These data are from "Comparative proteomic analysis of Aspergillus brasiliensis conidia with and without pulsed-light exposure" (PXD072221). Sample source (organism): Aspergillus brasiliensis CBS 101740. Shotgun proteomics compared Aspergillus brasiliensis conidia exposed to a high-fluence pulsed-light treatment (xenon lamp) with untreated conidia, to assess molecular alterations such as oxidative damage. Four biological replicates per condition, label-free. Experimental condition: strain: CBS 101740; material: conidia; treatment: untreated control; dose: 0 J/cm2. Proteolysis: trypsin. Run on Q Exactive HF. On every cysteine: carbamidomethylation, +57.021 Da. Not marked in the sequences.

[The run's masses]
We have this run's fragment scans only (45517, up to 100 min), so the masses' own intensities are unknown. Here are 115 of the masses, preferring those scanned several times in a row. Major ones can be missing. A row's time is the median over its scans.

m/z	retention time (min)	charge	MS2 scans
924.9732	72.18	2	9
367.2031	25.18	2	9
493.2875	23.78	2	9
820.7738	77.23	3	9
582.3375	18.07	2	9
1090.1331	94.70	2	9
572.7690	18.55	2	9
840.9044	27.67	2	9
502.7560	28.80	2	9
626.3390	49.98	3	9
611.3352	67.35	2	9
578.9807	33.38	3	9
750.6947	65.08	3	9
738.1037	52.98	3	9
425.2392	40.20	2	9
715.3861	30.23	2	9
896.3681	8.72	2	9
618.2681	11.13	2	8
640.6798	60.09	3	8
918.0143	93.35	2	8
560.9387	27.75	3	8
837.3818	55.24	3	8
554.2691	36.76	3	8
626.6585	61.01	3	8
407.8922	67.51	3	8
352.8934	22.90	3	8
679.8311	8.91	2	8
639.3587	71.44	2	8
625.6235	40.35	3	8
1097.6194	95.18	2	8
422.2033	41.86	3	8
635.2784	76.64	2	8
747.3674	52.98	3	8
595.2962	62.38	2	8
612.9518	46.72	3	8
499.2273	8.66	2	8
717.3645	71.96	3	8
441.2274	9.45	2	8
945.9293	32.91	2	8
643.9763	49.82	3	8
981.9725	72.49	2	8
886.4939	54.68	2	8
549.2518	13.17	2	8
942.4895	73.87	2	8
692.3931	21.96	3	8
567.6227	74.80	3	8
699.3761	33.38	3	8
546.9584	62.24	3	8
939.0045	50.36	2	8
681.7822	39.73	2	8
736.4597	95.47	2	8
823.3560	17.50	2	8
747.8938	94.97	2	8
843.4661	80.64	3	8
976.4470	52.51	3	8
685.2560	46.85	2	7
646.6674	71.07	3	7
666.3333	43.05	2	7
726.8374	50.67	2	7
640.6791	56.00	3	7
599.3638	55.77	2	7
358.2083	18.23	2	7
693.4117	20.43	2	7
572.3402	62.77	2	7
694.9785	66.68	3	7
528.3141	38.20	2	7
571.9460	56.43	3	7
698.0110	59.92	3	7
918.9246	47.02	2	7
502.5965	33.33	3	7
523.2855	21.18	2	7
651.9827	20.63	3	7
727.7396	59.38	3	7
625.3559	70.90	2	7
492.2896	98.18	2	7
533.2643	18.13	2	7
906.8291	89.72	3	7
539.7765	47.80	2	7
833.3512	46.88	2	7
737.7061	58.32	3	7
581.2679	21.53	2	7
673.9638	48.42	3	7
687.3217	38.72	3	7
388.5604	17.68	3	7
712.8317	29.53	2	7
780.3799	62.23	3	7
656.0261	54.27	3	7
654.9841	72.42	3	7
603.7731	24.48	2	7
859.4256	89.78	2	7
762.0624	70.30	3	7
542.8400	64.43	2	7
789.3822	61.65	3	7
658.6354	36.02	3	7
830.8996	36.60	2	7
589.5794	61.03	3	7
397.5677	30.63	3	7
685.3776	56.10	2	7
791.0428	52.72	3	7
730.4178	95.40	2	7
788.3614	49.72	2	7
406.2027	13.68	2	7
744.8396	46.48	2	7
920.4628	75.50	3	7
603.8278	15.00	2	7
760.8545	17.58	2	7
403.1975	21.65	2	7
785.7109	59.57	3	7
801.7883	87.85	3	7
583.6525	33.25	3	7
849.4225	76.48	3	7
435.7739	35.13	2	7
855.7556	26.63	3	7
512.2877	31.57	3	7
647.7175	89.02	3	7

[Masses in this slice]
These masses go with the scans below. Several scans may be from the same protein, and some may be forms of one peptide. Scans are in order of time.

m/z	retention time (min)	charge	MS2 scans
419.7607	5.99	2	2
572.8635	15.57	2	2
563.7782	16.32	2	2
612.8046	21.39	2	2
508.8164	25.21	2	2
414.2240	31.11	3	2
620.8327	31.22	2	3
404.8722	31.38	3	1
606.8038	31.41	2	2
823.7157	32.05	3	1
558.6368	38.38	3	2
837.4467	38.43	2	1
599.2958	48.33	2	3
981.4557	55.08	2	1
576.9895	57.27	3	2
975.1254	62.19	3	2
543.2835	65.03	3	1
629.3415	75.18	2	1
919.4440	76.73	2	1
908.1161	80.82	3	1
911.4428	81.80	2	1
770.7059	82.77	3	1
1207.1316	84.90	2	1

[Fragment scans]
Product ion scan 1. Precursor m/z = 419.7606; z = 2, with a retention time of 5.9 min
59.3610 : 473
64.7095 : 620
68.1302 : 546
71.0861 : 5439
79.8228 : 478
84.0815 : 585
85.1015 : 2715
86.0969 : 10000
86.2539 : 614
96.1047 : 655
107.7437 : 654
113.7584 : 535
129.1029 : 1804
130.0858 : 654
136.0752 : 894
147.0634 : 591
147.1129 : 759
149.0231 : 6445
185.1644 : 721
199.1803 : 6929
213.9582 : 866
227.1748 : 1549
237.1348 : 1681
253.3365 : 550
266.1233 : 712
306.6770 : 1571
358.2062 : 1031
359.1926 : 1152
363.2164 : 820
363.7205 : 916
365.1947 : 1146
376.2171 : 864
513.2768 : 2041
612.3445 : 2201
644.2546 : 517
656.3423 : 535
Annotated peaks:
- 147.1129: y1
- 376.2171: y3
- 513.2768: y4
- 612.3445: y5
- 306.6770: y5++
- 363.2164: y6++
- 227.1748: b2
- 129.1029: y1-H2O
- 130.0858: y1-NH3
- 358.2062: y3-H2O
- 359.1926: y3-NH3
- 199.1803: a2
- 237.1348: VH internal
- 266.1233: HQ internal
- 365.1947: VHQ internal
- 84.0815: imm(K-NH3)
- 86.0969: imm(L/I)
Best candidate: LIVHQTK
Certainty: strong, 90%

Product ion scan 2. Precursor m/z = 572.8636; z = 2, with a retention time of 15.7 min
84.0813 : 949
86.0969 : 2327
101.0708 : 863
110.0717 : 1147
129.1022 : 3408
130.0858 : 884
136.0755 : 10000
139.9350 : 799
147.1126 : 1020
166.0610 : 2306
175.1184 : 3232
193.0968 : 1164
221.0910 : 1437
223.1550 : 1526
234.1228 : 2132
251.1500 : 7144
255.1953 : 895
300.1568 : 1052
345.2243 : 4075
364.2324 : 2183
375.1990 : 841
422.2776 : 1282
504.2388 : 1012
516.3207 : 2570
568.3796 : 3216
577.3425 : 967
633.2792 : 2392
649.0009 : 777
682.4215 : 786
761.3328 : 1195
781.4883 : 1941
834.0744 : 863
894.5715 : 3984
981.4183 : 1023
Annotated peaks:
- 147.1126: y1
- 568.3796: y5
- 682.4215: y6
- 781.4883: y7
- 894.5715: y8
- 516.3207: y9++
- 251.1500: b2
- 364.2324: b3
- 577.3425: b5
- 129.1022: y1-H2O
- 130.0858: y1-NH3
- 223.1550: a2
- 422.2776: PPVK internal
- 84.0813: imm(K-NH3)
- 86.0969: imm(L/I)
- 110.0717: imm(H)
Best candidate: LHLVNPPVKK
Certainty: very strong, 99%
Another precursor seems to contribute: YGYQEEAER (2+), giving y1 175.1184, b2 221.0910, y3 375.1990, y4 504.2388, y5 633.2792, y8 981.4183

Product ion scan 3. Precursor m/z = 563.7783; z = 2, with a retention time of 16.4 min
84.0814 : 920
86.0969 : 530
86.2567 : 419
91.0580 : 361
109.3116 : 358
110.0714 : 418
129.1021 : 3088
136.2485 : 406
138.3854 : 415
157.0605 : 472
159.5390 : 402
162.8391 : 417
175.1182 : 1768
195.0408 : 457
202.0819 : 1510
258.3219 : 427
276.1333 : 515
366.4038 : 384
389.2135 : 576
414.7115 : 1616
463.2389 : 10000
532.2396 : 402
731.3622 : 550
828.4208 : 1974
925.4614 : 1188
Annotated peaks:
- 175.1182: y1
- 389.2135: y3
- 731.3622: y6
- 828.4208: y7
- 414.7115: y7++
- 925.4614: y8
- 463.2389: y8++
- 202.0819: b2
Best candidate: SNPPENVVDR
Certainty: very strong, 99%

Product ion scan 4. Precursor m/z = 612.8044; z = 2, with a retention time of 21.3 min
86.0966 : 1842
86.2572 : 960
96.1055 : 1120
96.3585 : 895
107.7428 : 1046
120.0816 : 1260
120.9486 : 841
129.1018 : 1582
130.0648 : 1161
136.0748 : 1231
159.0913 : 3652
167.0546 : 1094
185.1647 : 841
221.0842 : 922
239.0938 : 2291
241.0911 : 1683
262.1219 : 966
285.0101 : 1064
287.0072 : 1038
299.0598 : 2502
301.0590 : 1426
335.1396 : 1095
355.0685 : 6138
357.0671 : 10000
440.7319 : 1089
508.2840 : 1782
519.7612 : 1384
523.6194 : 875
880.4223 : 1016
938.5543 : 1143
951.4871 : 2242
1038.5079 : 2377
Annotated peaks:
- 508.2840: y4
- 440.7319: y7++
- 951.4871: y8
- 1038.5079: y9
- 519.7612: y9++
- 136.0748: imm(Y)
- 159.0913: imm(W)
Best candidate: WSADEKYVAR
Certainty: strong, 90%

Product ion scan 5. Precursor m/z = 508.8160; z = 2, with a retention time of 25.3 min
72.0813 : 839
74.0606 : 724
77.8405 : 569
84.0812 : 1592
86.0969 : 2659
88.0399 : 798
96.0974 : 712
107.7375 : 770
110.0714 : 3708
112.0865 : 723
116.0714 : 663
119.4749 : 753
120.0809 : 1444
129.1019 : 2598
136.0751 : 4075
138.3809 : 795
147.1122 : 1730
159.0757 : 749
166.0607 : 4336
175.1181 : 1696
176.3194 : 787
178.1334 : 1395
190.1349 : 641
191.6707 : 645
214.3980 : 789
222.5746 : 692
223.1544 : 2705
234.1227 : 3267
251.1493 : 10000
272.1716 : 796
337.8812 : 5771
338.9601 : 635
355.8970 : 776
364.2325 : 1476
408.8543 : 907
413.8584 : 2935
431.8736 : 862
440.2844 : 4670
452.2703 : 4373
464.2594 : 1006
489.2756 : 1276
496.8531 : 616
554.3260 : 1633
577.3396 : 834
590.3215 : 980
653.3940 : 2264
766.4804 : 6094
Against scan 2, this peptide measures about 128.10 Da lighter. Recurring here: scan 2's b2, b3, b5 and y1. Shifted by that mass, divided by the ion's charge: scan 2's y5 to 440.2844 (y4 here), y6 to 554.3260 (y5 here), y7 to 653.3940 (y6 here), y8 to 766.4804 (y7 here), y9++ to 452.2703 (y8++ here).
Annotated peaks:
- 147.1122: y1
- 440.2844: y4
- 554.3260: y5
- 653.3940: y6
- 766.4804: y7
- 452.2703: y8++
- 251.1493: b2
- 364.2325: b3
- 577.3396: b5
- 129.1019: y1-H2O
- 223.1544: a2
- 464.2594: HLVN internal
- 72.0813: imm(V)
- 84.0812: imm(K-NH3)
- 86.0969: imm(L/I)
- 110.0714: imm(H)
Best candidate: LHLVNPPVK
Certainty: very strong, 99%

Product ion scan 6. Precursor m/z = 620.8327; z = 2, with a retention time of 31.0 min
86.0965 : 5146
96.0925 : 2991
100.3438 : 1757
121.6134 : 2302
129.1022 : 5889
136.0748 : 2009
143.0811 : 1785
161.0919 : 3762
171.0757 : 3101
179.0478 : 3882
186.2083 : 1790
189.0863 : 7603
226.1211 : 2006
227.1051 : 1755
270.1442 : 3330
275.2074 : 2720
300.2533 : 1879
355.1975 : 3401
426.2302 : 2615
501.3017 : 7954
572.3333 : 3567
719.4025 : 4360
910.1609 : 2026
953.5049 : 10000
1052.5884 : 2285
Annotated peaks:
- 275.2074: y2
- 501.3017: y4
- 572.3333: y5
- 719.4025: y6
- 953.5049: y8
- 189.0863: b2
- 129.1022: y1-H2O
- 171.0757: b2-H2O
- 270.1442: b3-H2O
- 161.0919: a2
- 355.1975: PEK internal
- 426.2302: APEK internal
Best candidate: TSVSFFAPEKK
Certainty: very strong, 99%

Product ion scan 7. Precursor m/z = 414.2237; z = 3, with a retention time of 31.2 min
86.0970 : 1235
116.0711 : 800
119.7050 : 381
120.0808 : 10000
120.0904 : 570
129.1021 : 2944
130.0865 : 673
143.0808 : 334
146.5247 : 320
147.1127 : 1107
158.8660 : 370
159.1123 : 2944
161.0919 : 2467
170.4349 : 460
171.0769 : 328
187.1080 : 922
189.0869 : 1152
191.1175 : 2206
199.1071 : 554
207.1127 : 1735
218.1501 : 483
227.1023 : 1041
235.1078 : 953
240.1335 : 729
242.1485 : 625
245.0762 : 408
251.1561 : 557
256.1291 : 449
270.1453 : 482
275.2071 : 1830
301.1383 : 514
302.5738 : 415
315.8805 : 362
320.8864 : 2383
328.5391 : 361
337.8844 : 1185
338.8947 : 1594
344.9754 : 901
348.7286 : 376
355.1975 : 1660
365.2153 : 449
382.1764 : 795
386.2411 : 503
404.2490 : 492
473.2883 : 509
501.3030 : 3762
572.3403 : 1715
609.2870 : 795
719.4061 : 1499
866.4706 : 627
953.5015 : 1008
The same neutral mass as scan 6, in a different charge state and at about the same time. The peaks in common include that scan's b2, y2, y4, y5, y6 and y8.
Annotated peaks:
- 147.1127: y1
- 275.2071: y2
- 404.2490: y3
- 501.3030: y4
- 251.1561: y4++
- 572.3403: y5
- 719.4061: y6
- 866.4706: y7
- 953.5015: y8
- 189.0869: b2
- 129.1021: y1-H2O
- 130.0865: y1-NH3
- 386.2411: y3-H2O
- 242.1485: y4-H2O++
- 171.0769: b2-H2O
- 270.1453: b3-H2O
- 161.0919: a2
- 159.1123: SV-CO internal
- 187.1080: SV internal
- 199.1071: PE-CO internal
- 207.1127: SF-CO internal
- 227.1023: PE internal
- 235.1078: SF internal
- 355.1975: PEK internal
- 382.1764: SFF internal
- 120.0808: imm(F)
Best candidate: TSVSFFAPEKK
Certainty: very strong, 99%

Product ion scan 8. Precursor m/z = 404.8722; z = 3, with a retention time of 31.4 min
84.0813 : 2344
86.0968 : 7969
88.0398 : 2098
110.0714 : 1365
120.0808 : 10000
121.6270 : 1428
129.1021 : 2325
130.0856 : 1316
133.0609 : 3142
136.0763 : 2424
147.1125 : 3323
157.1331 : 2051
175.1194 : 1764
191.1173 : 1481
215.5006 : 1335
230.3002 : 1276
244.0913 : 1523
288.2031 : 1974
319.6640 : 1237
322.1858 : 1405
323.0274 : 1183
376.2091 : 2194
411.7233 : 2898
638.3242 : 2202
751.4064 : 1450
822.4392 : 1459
Annotated peaks:
- 147.1125: y1
- 638.3242: y5
- 319.6640: y5++
- 751.4064: y6
- 376.2091: y6++
- 822.4392: y7
- 411.7233: y7++
- 244.0913: b2
- 129.1021: y1-H2O
- 130.0856: y1-NH3
- 88.0398: a1
- 84.0813: imm(K-NH3)
- 86.0968: imm(L/I)
- 120.0808: imm(F)
- 136.0763: imm(Y)
Best candidate: DQFALYRGDK
Certainty: very strong, 99%

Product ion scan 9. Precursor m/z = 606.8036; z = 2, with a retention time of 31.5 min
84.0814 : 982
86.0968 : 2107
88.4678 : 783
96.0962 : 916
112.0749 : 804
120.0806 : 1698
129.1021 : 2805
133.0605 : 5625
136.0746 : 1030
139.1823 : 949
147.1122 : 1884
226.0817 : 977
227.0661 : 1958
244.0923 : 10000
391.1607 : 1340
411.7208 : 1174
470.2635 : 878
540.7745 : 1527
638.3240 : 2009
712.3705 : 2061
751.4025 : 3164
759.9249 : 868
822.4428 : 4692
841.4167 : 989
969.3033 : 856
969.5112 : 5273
The same neutral mass as scan 8, in a different charge state and at about the same time. Recurring here: that scan's b2, y1, y5, y6, y7 and y7++.
Annotated peaks:
- 147.1122: y1
- 638.3240: y5
- 751.4025: y6
- 822.4428: y7
- 411.7208: y7++
- 969.5112: y8
- 244.0923: b2
- 391.1607: b3
- 129.1021: y1-H2O
- 540.7745: y9-NH3++
- 226.0817: b2-H2O
- 227.0661: b2-NH3
- 84.0814: imm(K-NH3)
- 86.0968: imm(L/I)
- 120.0806: imm(F)
- 136.0746: imm(Y)
Best candidate: DQFALYRGDK
Certainty: very strong, 99%

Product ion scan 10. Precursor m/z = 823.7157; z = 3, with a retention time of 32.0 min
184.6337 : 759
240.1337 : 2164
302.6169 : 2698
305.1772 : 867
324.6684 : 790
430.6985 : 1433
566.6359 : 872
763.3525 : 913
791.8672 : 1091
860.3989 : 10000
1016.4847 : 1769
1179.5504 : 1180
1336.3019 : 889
Annotated peaks:
- 305.1772: y3
- 763.3525: y7
- 860.3989: y8
- 430.6985: y8++
- 1016.4847: y10
- 1179.5504: y11
- 240.1337: b2-H2O
Best candidate: EKEM[Oxidation]LAEEKDAYGVPEDVDSAK
Certainty: weak, 60%

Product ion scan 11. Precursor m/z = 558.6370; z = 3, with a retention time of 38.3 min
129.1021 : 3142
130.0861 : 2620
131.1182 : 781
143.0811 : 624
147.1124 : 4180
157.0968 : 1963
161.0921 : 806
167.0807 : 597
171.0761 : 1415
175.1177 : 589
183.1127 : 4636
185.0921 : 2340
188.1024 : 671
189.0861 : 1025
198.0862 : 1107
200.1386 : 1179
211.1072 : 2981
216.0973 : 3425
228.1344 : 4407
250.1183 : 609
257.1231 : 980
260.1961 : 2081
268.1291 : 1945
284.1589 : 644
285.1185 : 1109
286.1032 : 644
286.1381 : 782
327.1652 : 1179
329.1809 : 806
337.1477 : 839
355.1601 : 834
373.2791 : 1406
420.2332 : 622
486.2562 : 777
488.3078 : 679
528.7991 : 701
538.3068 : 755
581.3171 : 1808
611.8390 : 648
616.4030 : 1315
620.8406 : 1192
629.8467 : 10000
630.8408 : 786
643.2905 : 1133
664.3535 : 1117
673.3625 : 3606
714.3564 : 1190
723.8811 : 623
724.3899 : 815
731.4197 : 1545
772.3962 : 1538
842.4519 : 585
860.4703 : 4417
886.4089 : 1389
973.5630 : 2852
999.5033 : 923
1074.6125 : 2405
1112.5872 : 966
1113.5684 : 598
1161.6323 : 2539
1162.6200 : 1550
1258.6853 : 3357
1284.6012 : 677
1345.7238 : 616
Annotated peaks:
- 147.1124: y1
- 260.1961: y2
- 373.2791: y3
- 488.3078: y4
- 616.4030: y5
- 731.4197: y6
- 860.4703: y7
- 973.5630: y8
- 1074.6125: y9
- 1161.6323: y10
- 581.3171: y10++
- 1258.6853: y11
- 629.8467: y11++
- 1345.7238: y12
- 673.3625: y12++
- 723.8811: y13++
- 228.1344: b2
- 329.1809: b3
- 129.1021: y1-H2O
- 130.0861: y1-NH3
- 842.4519: y7-H2O
- 528.7991: y9-H2O++
- 620.8406: y11-H2O++
- 664.3535: y12-H2O++
- 772.3962: y14-NH3++
- 211.1072: b2-NH3
- 1284.6012: b12-NH3
- 200.1386: a2
- 157.0968: SP-CO internal
- 161.0921: TS-CO internal
- 167.0807: SP-H2O internal
- 171.0761: TS-H2O internal
- 185.0921: SP internal
- 188.1024: NT-CO internal
- 189.0861: TS internal
- 198.0862: NT-H2O internal
- 216.0973: NT internal
- 268.1291: TSP-H2O internal
- 286.1381: TSP internal
- 486.2562: IEDK internal
- 643.2905: PSTIED internal
Best candidate: LNTSPSTIEDKDILK
Certainty: very strong, 99%

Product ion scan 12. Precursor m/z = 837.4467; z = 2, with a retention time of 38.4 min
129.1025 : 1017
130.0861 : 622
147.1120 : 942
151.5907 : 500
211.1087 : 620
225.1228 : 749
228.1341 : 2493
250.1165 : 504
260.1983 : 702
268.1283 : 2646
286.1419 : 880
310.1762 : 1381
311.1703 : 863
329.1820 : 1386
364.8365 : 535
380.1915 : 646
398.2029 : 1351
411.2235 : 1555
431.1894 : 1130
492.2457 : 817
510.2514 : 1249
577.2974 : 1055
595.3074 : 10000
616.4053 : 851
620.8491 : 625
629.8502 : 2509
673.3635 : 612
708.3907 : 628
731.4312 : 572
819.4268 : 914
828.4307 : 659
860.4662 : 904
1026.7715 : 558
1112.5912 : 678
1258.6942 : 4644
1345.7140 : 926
The same neutral mass as scan 11, at another charge and at about the same time. Shared peaks include that scan's y2, y5, y6, y7, y11, y11++, y12 and y12++.
Annotated peaks:
- 147.1120: y1
- 260.1983: y2
- 616.4053: y5
- 731.4312: y6
- 860.4662: y7
- 1258.6942: y11
- 629.8502: y11++
- 1345.7140: y12
- 673.3635: y12++
- 228.1341: b2
- 329.1820: b3
- 129.1025: y1-H2O
- 130.0861: y1-NH3
- 620.8491: y11-H2O++
- 211.1087: b2-NH3
- 311.1703: b3-H2O
- 398.2029: b4-H2O
- 828.4307: prec-H2O++
- 268.1283: TSP-H2O internal
- 286.1419: TSP internal
Best candidate: LNTSPSTIEDKDILK
Certainty: strong, 90%

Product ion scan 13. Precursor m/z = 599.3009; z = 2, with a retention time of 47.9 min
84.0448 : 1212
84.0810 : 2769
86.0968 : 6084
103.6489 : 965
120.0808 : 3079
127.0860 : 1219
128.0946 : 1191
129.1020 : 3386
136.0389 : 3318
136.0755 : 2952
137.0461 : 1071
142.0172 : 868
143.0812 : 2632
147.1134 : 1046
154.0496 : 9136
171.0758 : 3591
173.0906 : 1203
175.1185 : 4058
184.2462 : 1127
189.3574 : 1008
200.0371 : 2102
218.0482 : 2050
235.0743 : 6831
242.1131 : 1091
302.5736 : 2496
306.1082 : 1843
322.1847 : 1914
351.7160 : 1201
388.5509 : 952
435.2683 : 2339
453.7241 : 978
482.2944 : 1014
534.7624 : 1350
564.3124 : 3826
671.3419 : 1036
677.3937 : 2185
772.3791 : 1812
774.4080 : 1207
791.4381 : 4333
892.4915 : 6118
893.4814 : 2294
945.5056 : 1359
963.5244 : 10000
Annotated peaks:
- 175.1185: y1
- 322.1847: y2
- 435.2683: y3
- 564.3124: y4
- 677.3937: y5
- 791.4381: y6
- 892.4915: y7
- 963.5244: y8
- 235.0743: b2
- 306.1082: b3
- 774.4080: y6-NH3
- 945.5056: y8-H2O
- 171.0758: b2-CH4SO
- 242.1131: b3-CH4SO
- 173.0906: AT internal
- 84.0448: imm(E-H2O)
- 86.0968: imm(L/I)
- 120.0808: imm(F)
Best candidate: SM[Oxidation]ATNLEIFR
Certainty: very strong, 99%

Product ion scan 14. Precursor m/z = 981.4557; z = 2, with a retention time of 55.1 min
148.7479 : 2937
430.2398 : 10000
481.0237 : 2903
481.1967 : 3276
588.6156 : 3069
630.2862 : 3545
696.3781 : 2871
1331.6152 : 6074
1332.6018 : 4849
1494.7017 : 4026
Annotated peaks:
- 430.2398: y4
- 1331.6152: y12
- 1494.7017: y13
- 630.2862: b5
Best candidate: TVEHYGVTDIDWDPTGR selected as M+1
Certainty: weak, 60%

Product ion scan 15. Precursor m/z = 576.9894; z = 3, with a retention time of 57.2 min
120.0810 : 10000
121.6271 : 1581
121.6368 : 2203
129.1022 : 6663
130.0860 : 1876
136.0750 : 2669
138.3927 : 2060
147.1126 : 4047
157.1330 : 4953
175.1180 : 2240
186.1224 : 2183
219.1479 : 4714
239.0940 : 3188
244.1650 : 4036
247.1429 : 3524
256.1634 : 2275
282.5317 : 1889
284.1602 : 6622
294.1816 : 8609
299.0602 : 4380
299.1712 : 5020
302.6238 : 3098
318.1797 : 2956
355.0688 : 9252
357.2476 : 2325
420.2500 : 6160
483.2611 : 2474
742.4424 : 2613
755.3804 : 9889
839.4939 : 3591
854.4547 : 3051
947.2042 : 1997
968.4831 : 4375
Annotated peaks:
- 147.1126: y1
- 244.1650: y2
- 357.2476: y3
- 742.4424: y8
- 839.4939: y9
- 420.2500: y9++
- 247.1429: b2
- 318.1797: b3
- 129.1022: y1-H2O
- 130.0860: y1-NH3
- 219.1479: a2
- 299.1712: GAAV internal
- 120.0810: imm(F)
Best candidate: FVAITTGEAPSGAAVLPK
Certainty: strong, 90%

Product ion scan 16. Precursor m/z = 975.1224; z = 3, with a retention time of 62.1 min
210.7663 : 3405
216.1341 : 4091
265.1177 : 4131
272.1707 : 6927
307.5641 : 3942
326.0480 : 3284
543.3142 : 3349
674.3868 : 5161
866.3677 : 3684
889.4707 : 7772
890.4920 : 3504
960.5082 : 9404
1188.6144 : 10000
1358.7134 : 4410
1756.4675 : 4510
Annotated peaks:
- 674.3868: y6
- 889.4707: y8
- 960.5082: y9
- 1188.6144: y11
- 1358.7134: y13
- 265.1177: a2
- 216.1341: SK internal
Best candidate: EYSKEFDEEDKYAVDIANTAVVETR selected as M+2
Certainty: weak, 60%

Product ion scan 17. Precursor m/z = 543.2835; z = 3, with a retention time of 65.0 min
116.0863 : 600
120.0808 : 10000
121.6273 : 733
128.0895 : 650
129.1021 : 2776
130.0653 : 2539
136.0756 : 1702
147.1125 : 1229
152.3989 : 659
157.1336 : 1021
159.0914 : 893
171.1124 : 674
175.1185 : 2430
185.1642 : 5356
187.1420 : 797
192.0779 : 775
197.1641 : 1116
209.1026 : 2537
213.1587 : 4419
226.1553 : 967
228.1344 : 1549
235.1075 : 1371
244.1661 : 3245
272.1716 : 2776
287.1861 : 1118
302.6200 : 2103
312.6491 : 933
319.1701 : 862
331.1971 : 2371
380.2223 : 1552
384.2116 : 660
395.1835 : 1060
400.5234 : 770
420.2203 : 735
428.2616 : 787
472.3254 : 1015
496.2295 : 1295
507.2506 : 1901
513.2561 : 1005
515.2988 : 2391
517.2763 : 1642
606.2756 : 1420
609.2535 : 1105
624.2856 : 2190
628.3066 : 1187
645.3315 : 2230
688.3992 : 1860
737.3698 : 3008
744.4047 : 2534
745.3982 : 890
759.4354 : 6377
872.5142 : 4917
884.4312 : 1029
Annotated peaks:
- 147.1125: y1
- 244.1661: y2
- 331.1971: y3
- 517.2763: y4
- 645.3315: y5
- 744.4047: y6
- 209.1026: b2
- 395.1835: b3
- 496.2295: b4
- 624.2856: b5
- 312.6491: b5++
- 737.3698: b6
- 884.4312: b7
- 129.1021: y1-H2O
- 226.1553: y2-H2O
- 628.3066: y5-NH3
- 606.2756: b5-H2O
- 120.0808: imm(F)
- 159.0914: imm(W)
Best candidate: AHWTQLFVQWSPK
Certainty: very strong, 99%
Another precursor seems to contribute: VLIATDLLAR (2+), giving y1 175.1185, b2 213.1587, y4 472.3254, y6 688.3992, y7 759.4354, y8 872.5142

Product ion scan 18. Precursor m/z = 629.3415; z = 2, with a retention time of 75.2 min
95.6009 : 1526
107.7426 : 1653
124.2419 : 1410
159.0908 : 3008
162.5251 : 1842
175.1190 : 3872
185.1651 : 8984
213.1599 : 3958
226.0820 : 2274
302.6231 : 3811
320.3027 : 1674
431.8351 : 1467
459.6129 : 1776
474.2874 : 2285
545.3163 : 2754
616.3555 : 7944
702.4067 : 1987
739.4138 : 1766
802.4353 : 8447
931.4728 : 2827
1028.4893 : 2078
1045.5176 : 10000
Annotated peaks:
- 175.1190: y1
- 474.2874: y3
- 545.3163: y4
- 616.3555: y5
- 802.4353: y6
- 931.4728: y7
- 1045.5176: y8
- 213.1599: b2
- 1028.4893: y8-NH3
- 185.1651: a2
- 159.0908: imm(W)
Best candidate: VLNEWAAWIR
Certainty: very strong, 99%

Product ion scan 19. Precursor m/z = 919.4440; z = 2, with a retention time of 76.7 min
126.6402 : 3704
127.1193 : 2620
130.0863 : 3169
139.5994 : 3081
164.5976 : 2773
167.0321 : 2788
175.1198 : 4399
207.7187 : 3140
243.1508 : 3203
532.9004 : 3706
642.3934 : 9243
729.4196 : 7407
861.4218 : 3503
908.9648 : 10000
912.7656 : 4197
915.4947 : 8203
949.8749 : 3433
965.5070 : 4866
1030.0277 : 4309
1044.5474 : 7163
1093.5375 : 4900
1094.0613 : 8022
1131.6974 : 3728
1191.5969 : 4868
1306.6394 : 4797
Annotated peaks:
- 175.1198: y1
- 642.3934: y6
- 729.4196: y7
- 915.4947: y8
- 1044.5474: y9
- 1191.5969: y10
- 1306.6394: y11
Best candidate: IDGVM[Oxidation]DFEWSPATVVR
Certainty: strong, 90%

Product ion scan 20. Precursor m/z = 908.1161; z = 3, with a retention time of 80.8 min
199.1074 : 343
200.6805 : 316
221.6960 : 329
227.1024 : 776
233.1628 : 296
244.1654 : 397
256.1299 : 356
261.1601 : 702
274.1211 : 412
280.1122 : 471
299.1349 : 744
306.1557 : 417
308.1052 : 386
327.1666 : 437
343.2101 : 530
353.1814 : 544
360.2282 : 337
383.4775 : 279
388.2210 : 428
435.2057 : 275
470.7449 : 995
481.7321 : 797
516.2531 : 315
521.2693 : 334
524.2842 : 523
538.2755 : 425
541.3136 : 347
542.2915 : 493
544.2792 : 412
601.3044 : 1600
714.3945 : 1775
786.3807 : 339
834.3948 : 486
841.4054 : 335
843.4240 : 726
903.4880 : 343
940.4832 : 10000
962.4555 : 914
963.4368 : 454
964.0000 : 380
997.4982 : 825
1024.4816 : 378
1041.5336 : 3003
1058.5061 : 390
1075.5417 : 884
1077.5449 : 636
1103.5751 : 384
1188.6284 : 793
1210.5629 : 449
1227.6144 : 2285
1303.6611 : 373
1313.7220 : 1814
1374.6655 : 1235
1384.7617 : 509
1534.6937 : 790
Annotated peaks:
- 343.2101: y3
- 544.2792: y5
- 601.3044: y6
- 714.3945: y7
- 843.4240: y8
- 940.4832: y9
- 470.7449: y9++
- 1041.5336: y10
- 521.2693: y10++
- 1227.6144: y11
- 1374.6655: y12
- 1534.6937: y13
- 542.2915: b5
- 353.1814: b6++
- 834.3948: b7
- 962.4555: b8
- 481.7321: b8++
- 1075.5417: b9
- 538.2755: b9++
- 1188.6284: b10
- 841.4054: b13++
- 199.1074: b4-NH3++
- 524.2842: b5-H2O
- 1058.5061: b9-NH3
- 227.1024: PE internal
- 274.1211: LC internal
- 280.1122: CF-CO internal
- 299.1349: SNP internal
- 308.1052: CF internal
Best candidate: EGVKQYEQLLCFWTPEIGSNPAR
Certainty: very strong, 99%

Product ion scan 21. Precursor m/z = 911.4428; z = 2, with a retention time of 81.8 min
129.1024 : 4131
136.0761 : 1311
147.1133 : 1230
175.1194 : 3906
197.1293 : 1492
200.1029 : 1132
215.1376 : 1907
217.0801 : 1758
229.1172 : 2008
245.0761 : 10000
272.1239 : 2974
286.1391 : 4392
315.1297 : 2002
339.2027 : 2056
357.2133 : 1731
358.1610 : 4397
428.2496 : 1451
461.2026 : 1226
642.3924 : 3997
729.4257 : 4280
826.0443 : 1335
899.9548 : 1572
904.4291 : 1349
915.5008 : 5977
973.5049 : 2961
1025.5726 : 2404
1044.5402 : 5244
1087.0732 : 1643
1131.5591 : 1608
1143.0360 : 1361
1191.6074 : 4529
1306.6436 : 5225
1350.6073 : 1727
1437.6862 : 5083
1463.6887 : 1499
Relative to scan 19, this peptide measures about 16.00 Da lighter. The peaks in common include scan 19's y1, y6, y7, y8, y9, y10 and y11.
Annotated peaks:
- 175.1194: y1
- 642.3924: y6
- 729.4257: y7
- 915.5008: y8
- 1044.5402: y9
- 1191.6074: y10
- 1306.6436: y11
- 1437.6862: y12
- 229.1172: b2
- 286.1391: b3
- 272.1239: DGV internal
Best candidate: IDGVMDFEWSPATVVR
Certainty: very strong, 99%

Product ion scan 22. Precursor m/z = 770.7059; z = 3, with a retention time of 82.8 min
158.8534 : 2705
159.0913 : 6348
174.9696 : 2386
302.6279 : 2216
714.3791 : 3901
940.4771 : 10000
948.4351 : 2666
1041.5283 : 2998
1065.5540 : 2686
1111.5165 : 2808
Annotated peaks:
- 714.3791: y7
- 940.4771: y9
- 1041.5283: y10
- 159.0913: imm(W)
Best candidate: QYEQLLCFWTPEIGSNPAR selected as M+1
Certainty: weak, 60%

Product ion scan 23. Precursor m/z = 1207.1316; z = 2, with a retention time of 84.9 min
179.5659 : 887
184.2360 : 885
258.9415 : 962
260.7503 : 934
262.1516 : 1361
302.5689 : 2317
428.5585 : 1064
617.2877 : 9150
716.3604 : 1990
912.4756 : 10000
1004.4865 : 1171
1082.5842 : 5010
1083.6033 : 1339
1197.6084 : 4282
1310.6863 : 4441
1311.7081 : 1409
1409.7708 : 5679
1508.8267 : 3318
Annotated peaks:
- 262.1516: y2
- 617.2877: y5
- 716.3604: y6
- 912.4756: y8
- 1082.5842: y10
- 1197.6084: y11
- 1310.6863: y12
- 1409.7708: y13
- 1508.8267: y14
- 1004.4865: b9
Best candidate: LEEGLDTFVVIDGLPVVPEESR
Certainty: strong, 90%

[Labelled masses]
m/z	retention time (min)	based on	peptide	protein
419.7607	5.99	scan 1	LIVHQTK	DUF6699 domain-containing protein (A0A1L9UR25)
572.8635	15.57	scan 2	LHLVNPPVKK	DUF6699 domain-containing protein (A0A1L9UR25)
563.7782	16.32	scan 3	SNPPENVVDR	PRT1
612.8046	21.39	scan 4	WSADEKYVAR	PRT1
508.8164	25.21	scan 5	LHLVNPPVK	DUF6699 domain-containing protein (A0A1L9UR25)
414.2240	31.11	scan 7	TSVSFFAPEKK	PRT1
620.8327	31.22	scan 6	TSVSFFAPEKK	PRT1
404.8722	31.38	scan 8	DQFALYRGDK	PRT1
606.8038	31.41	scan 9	DQFALYRGDK	PRT1
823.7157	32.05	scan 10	EKEM[Oxidation]LAEEKDAYGVPEDVDSAK (uncertain)	PRT1, if the peptide is right
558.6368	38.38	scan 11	LNTSPSTIEDKDILK	DUF6699 domain-containing protein (A0A1L9UR25)
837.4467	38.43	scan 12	LNTSPSTIEDKDILK	DUF6699 domain-containing protein (A0A1L9UR25)
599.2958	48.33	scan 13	SM[Oxidation]ATNLEIFR	PRT1
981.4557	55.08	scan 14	TVEHYGVTDIDWDPTGR selected as M+1 (uncertain)	PRT1, if the peptide is right
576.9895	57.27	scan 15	FVAITTGEAPSGAAVLPK	PRT1
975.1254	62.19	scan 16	EYSKEFDEEDKYAVDIANTAVVETR selected as M+2 (uncertain)	PRT1, if the peptide is right
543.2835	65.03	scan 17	AHWTQLFVQWSPK	PRT1
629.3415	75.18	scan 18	VLNEWAAWIR	PRT1
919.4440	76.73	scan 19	IDGVM[Oxidation]DFEWSPATVVR	PRT1
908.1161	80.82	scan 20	EGVKQYEQLLCFWTPEIGSNPAR	PRT1
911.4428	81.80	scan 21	IDGVMDFEWSPATVVR	PRT1
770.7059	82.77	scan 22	QYEQLLCFWTPEIGSNPAR selected as M+1 (uncertain)	PRT1, if the peptide is right
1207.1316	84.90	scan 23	LEEGLDTFVVIDGLPVVPEESR	PRT1

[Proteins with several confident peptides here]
- Scans 1, 2, 5, 11 and 12: 4 peptides of DUF6699 domain-containing protein (ASPBRDRAFT_122521, A0A1L9UR25). These scans cover residues 66-90 and 149-155 of its 174 residues.
- Scans 3, 4, 6, 7, 8, 9, 13, 15, 17, 18, 19, 20, 21 and 23: 11 peptides of Eukaryotic translation initiation factor 3 subunit B (PRT1, A0A1L9UT52). These scans cover residues 34-55, 165-174, 183-205, 314-323, 348-386, 433-442, 472-500 and 675-684 of its 740 residues. Scans 10, 14, 16 and 22 may belong here too.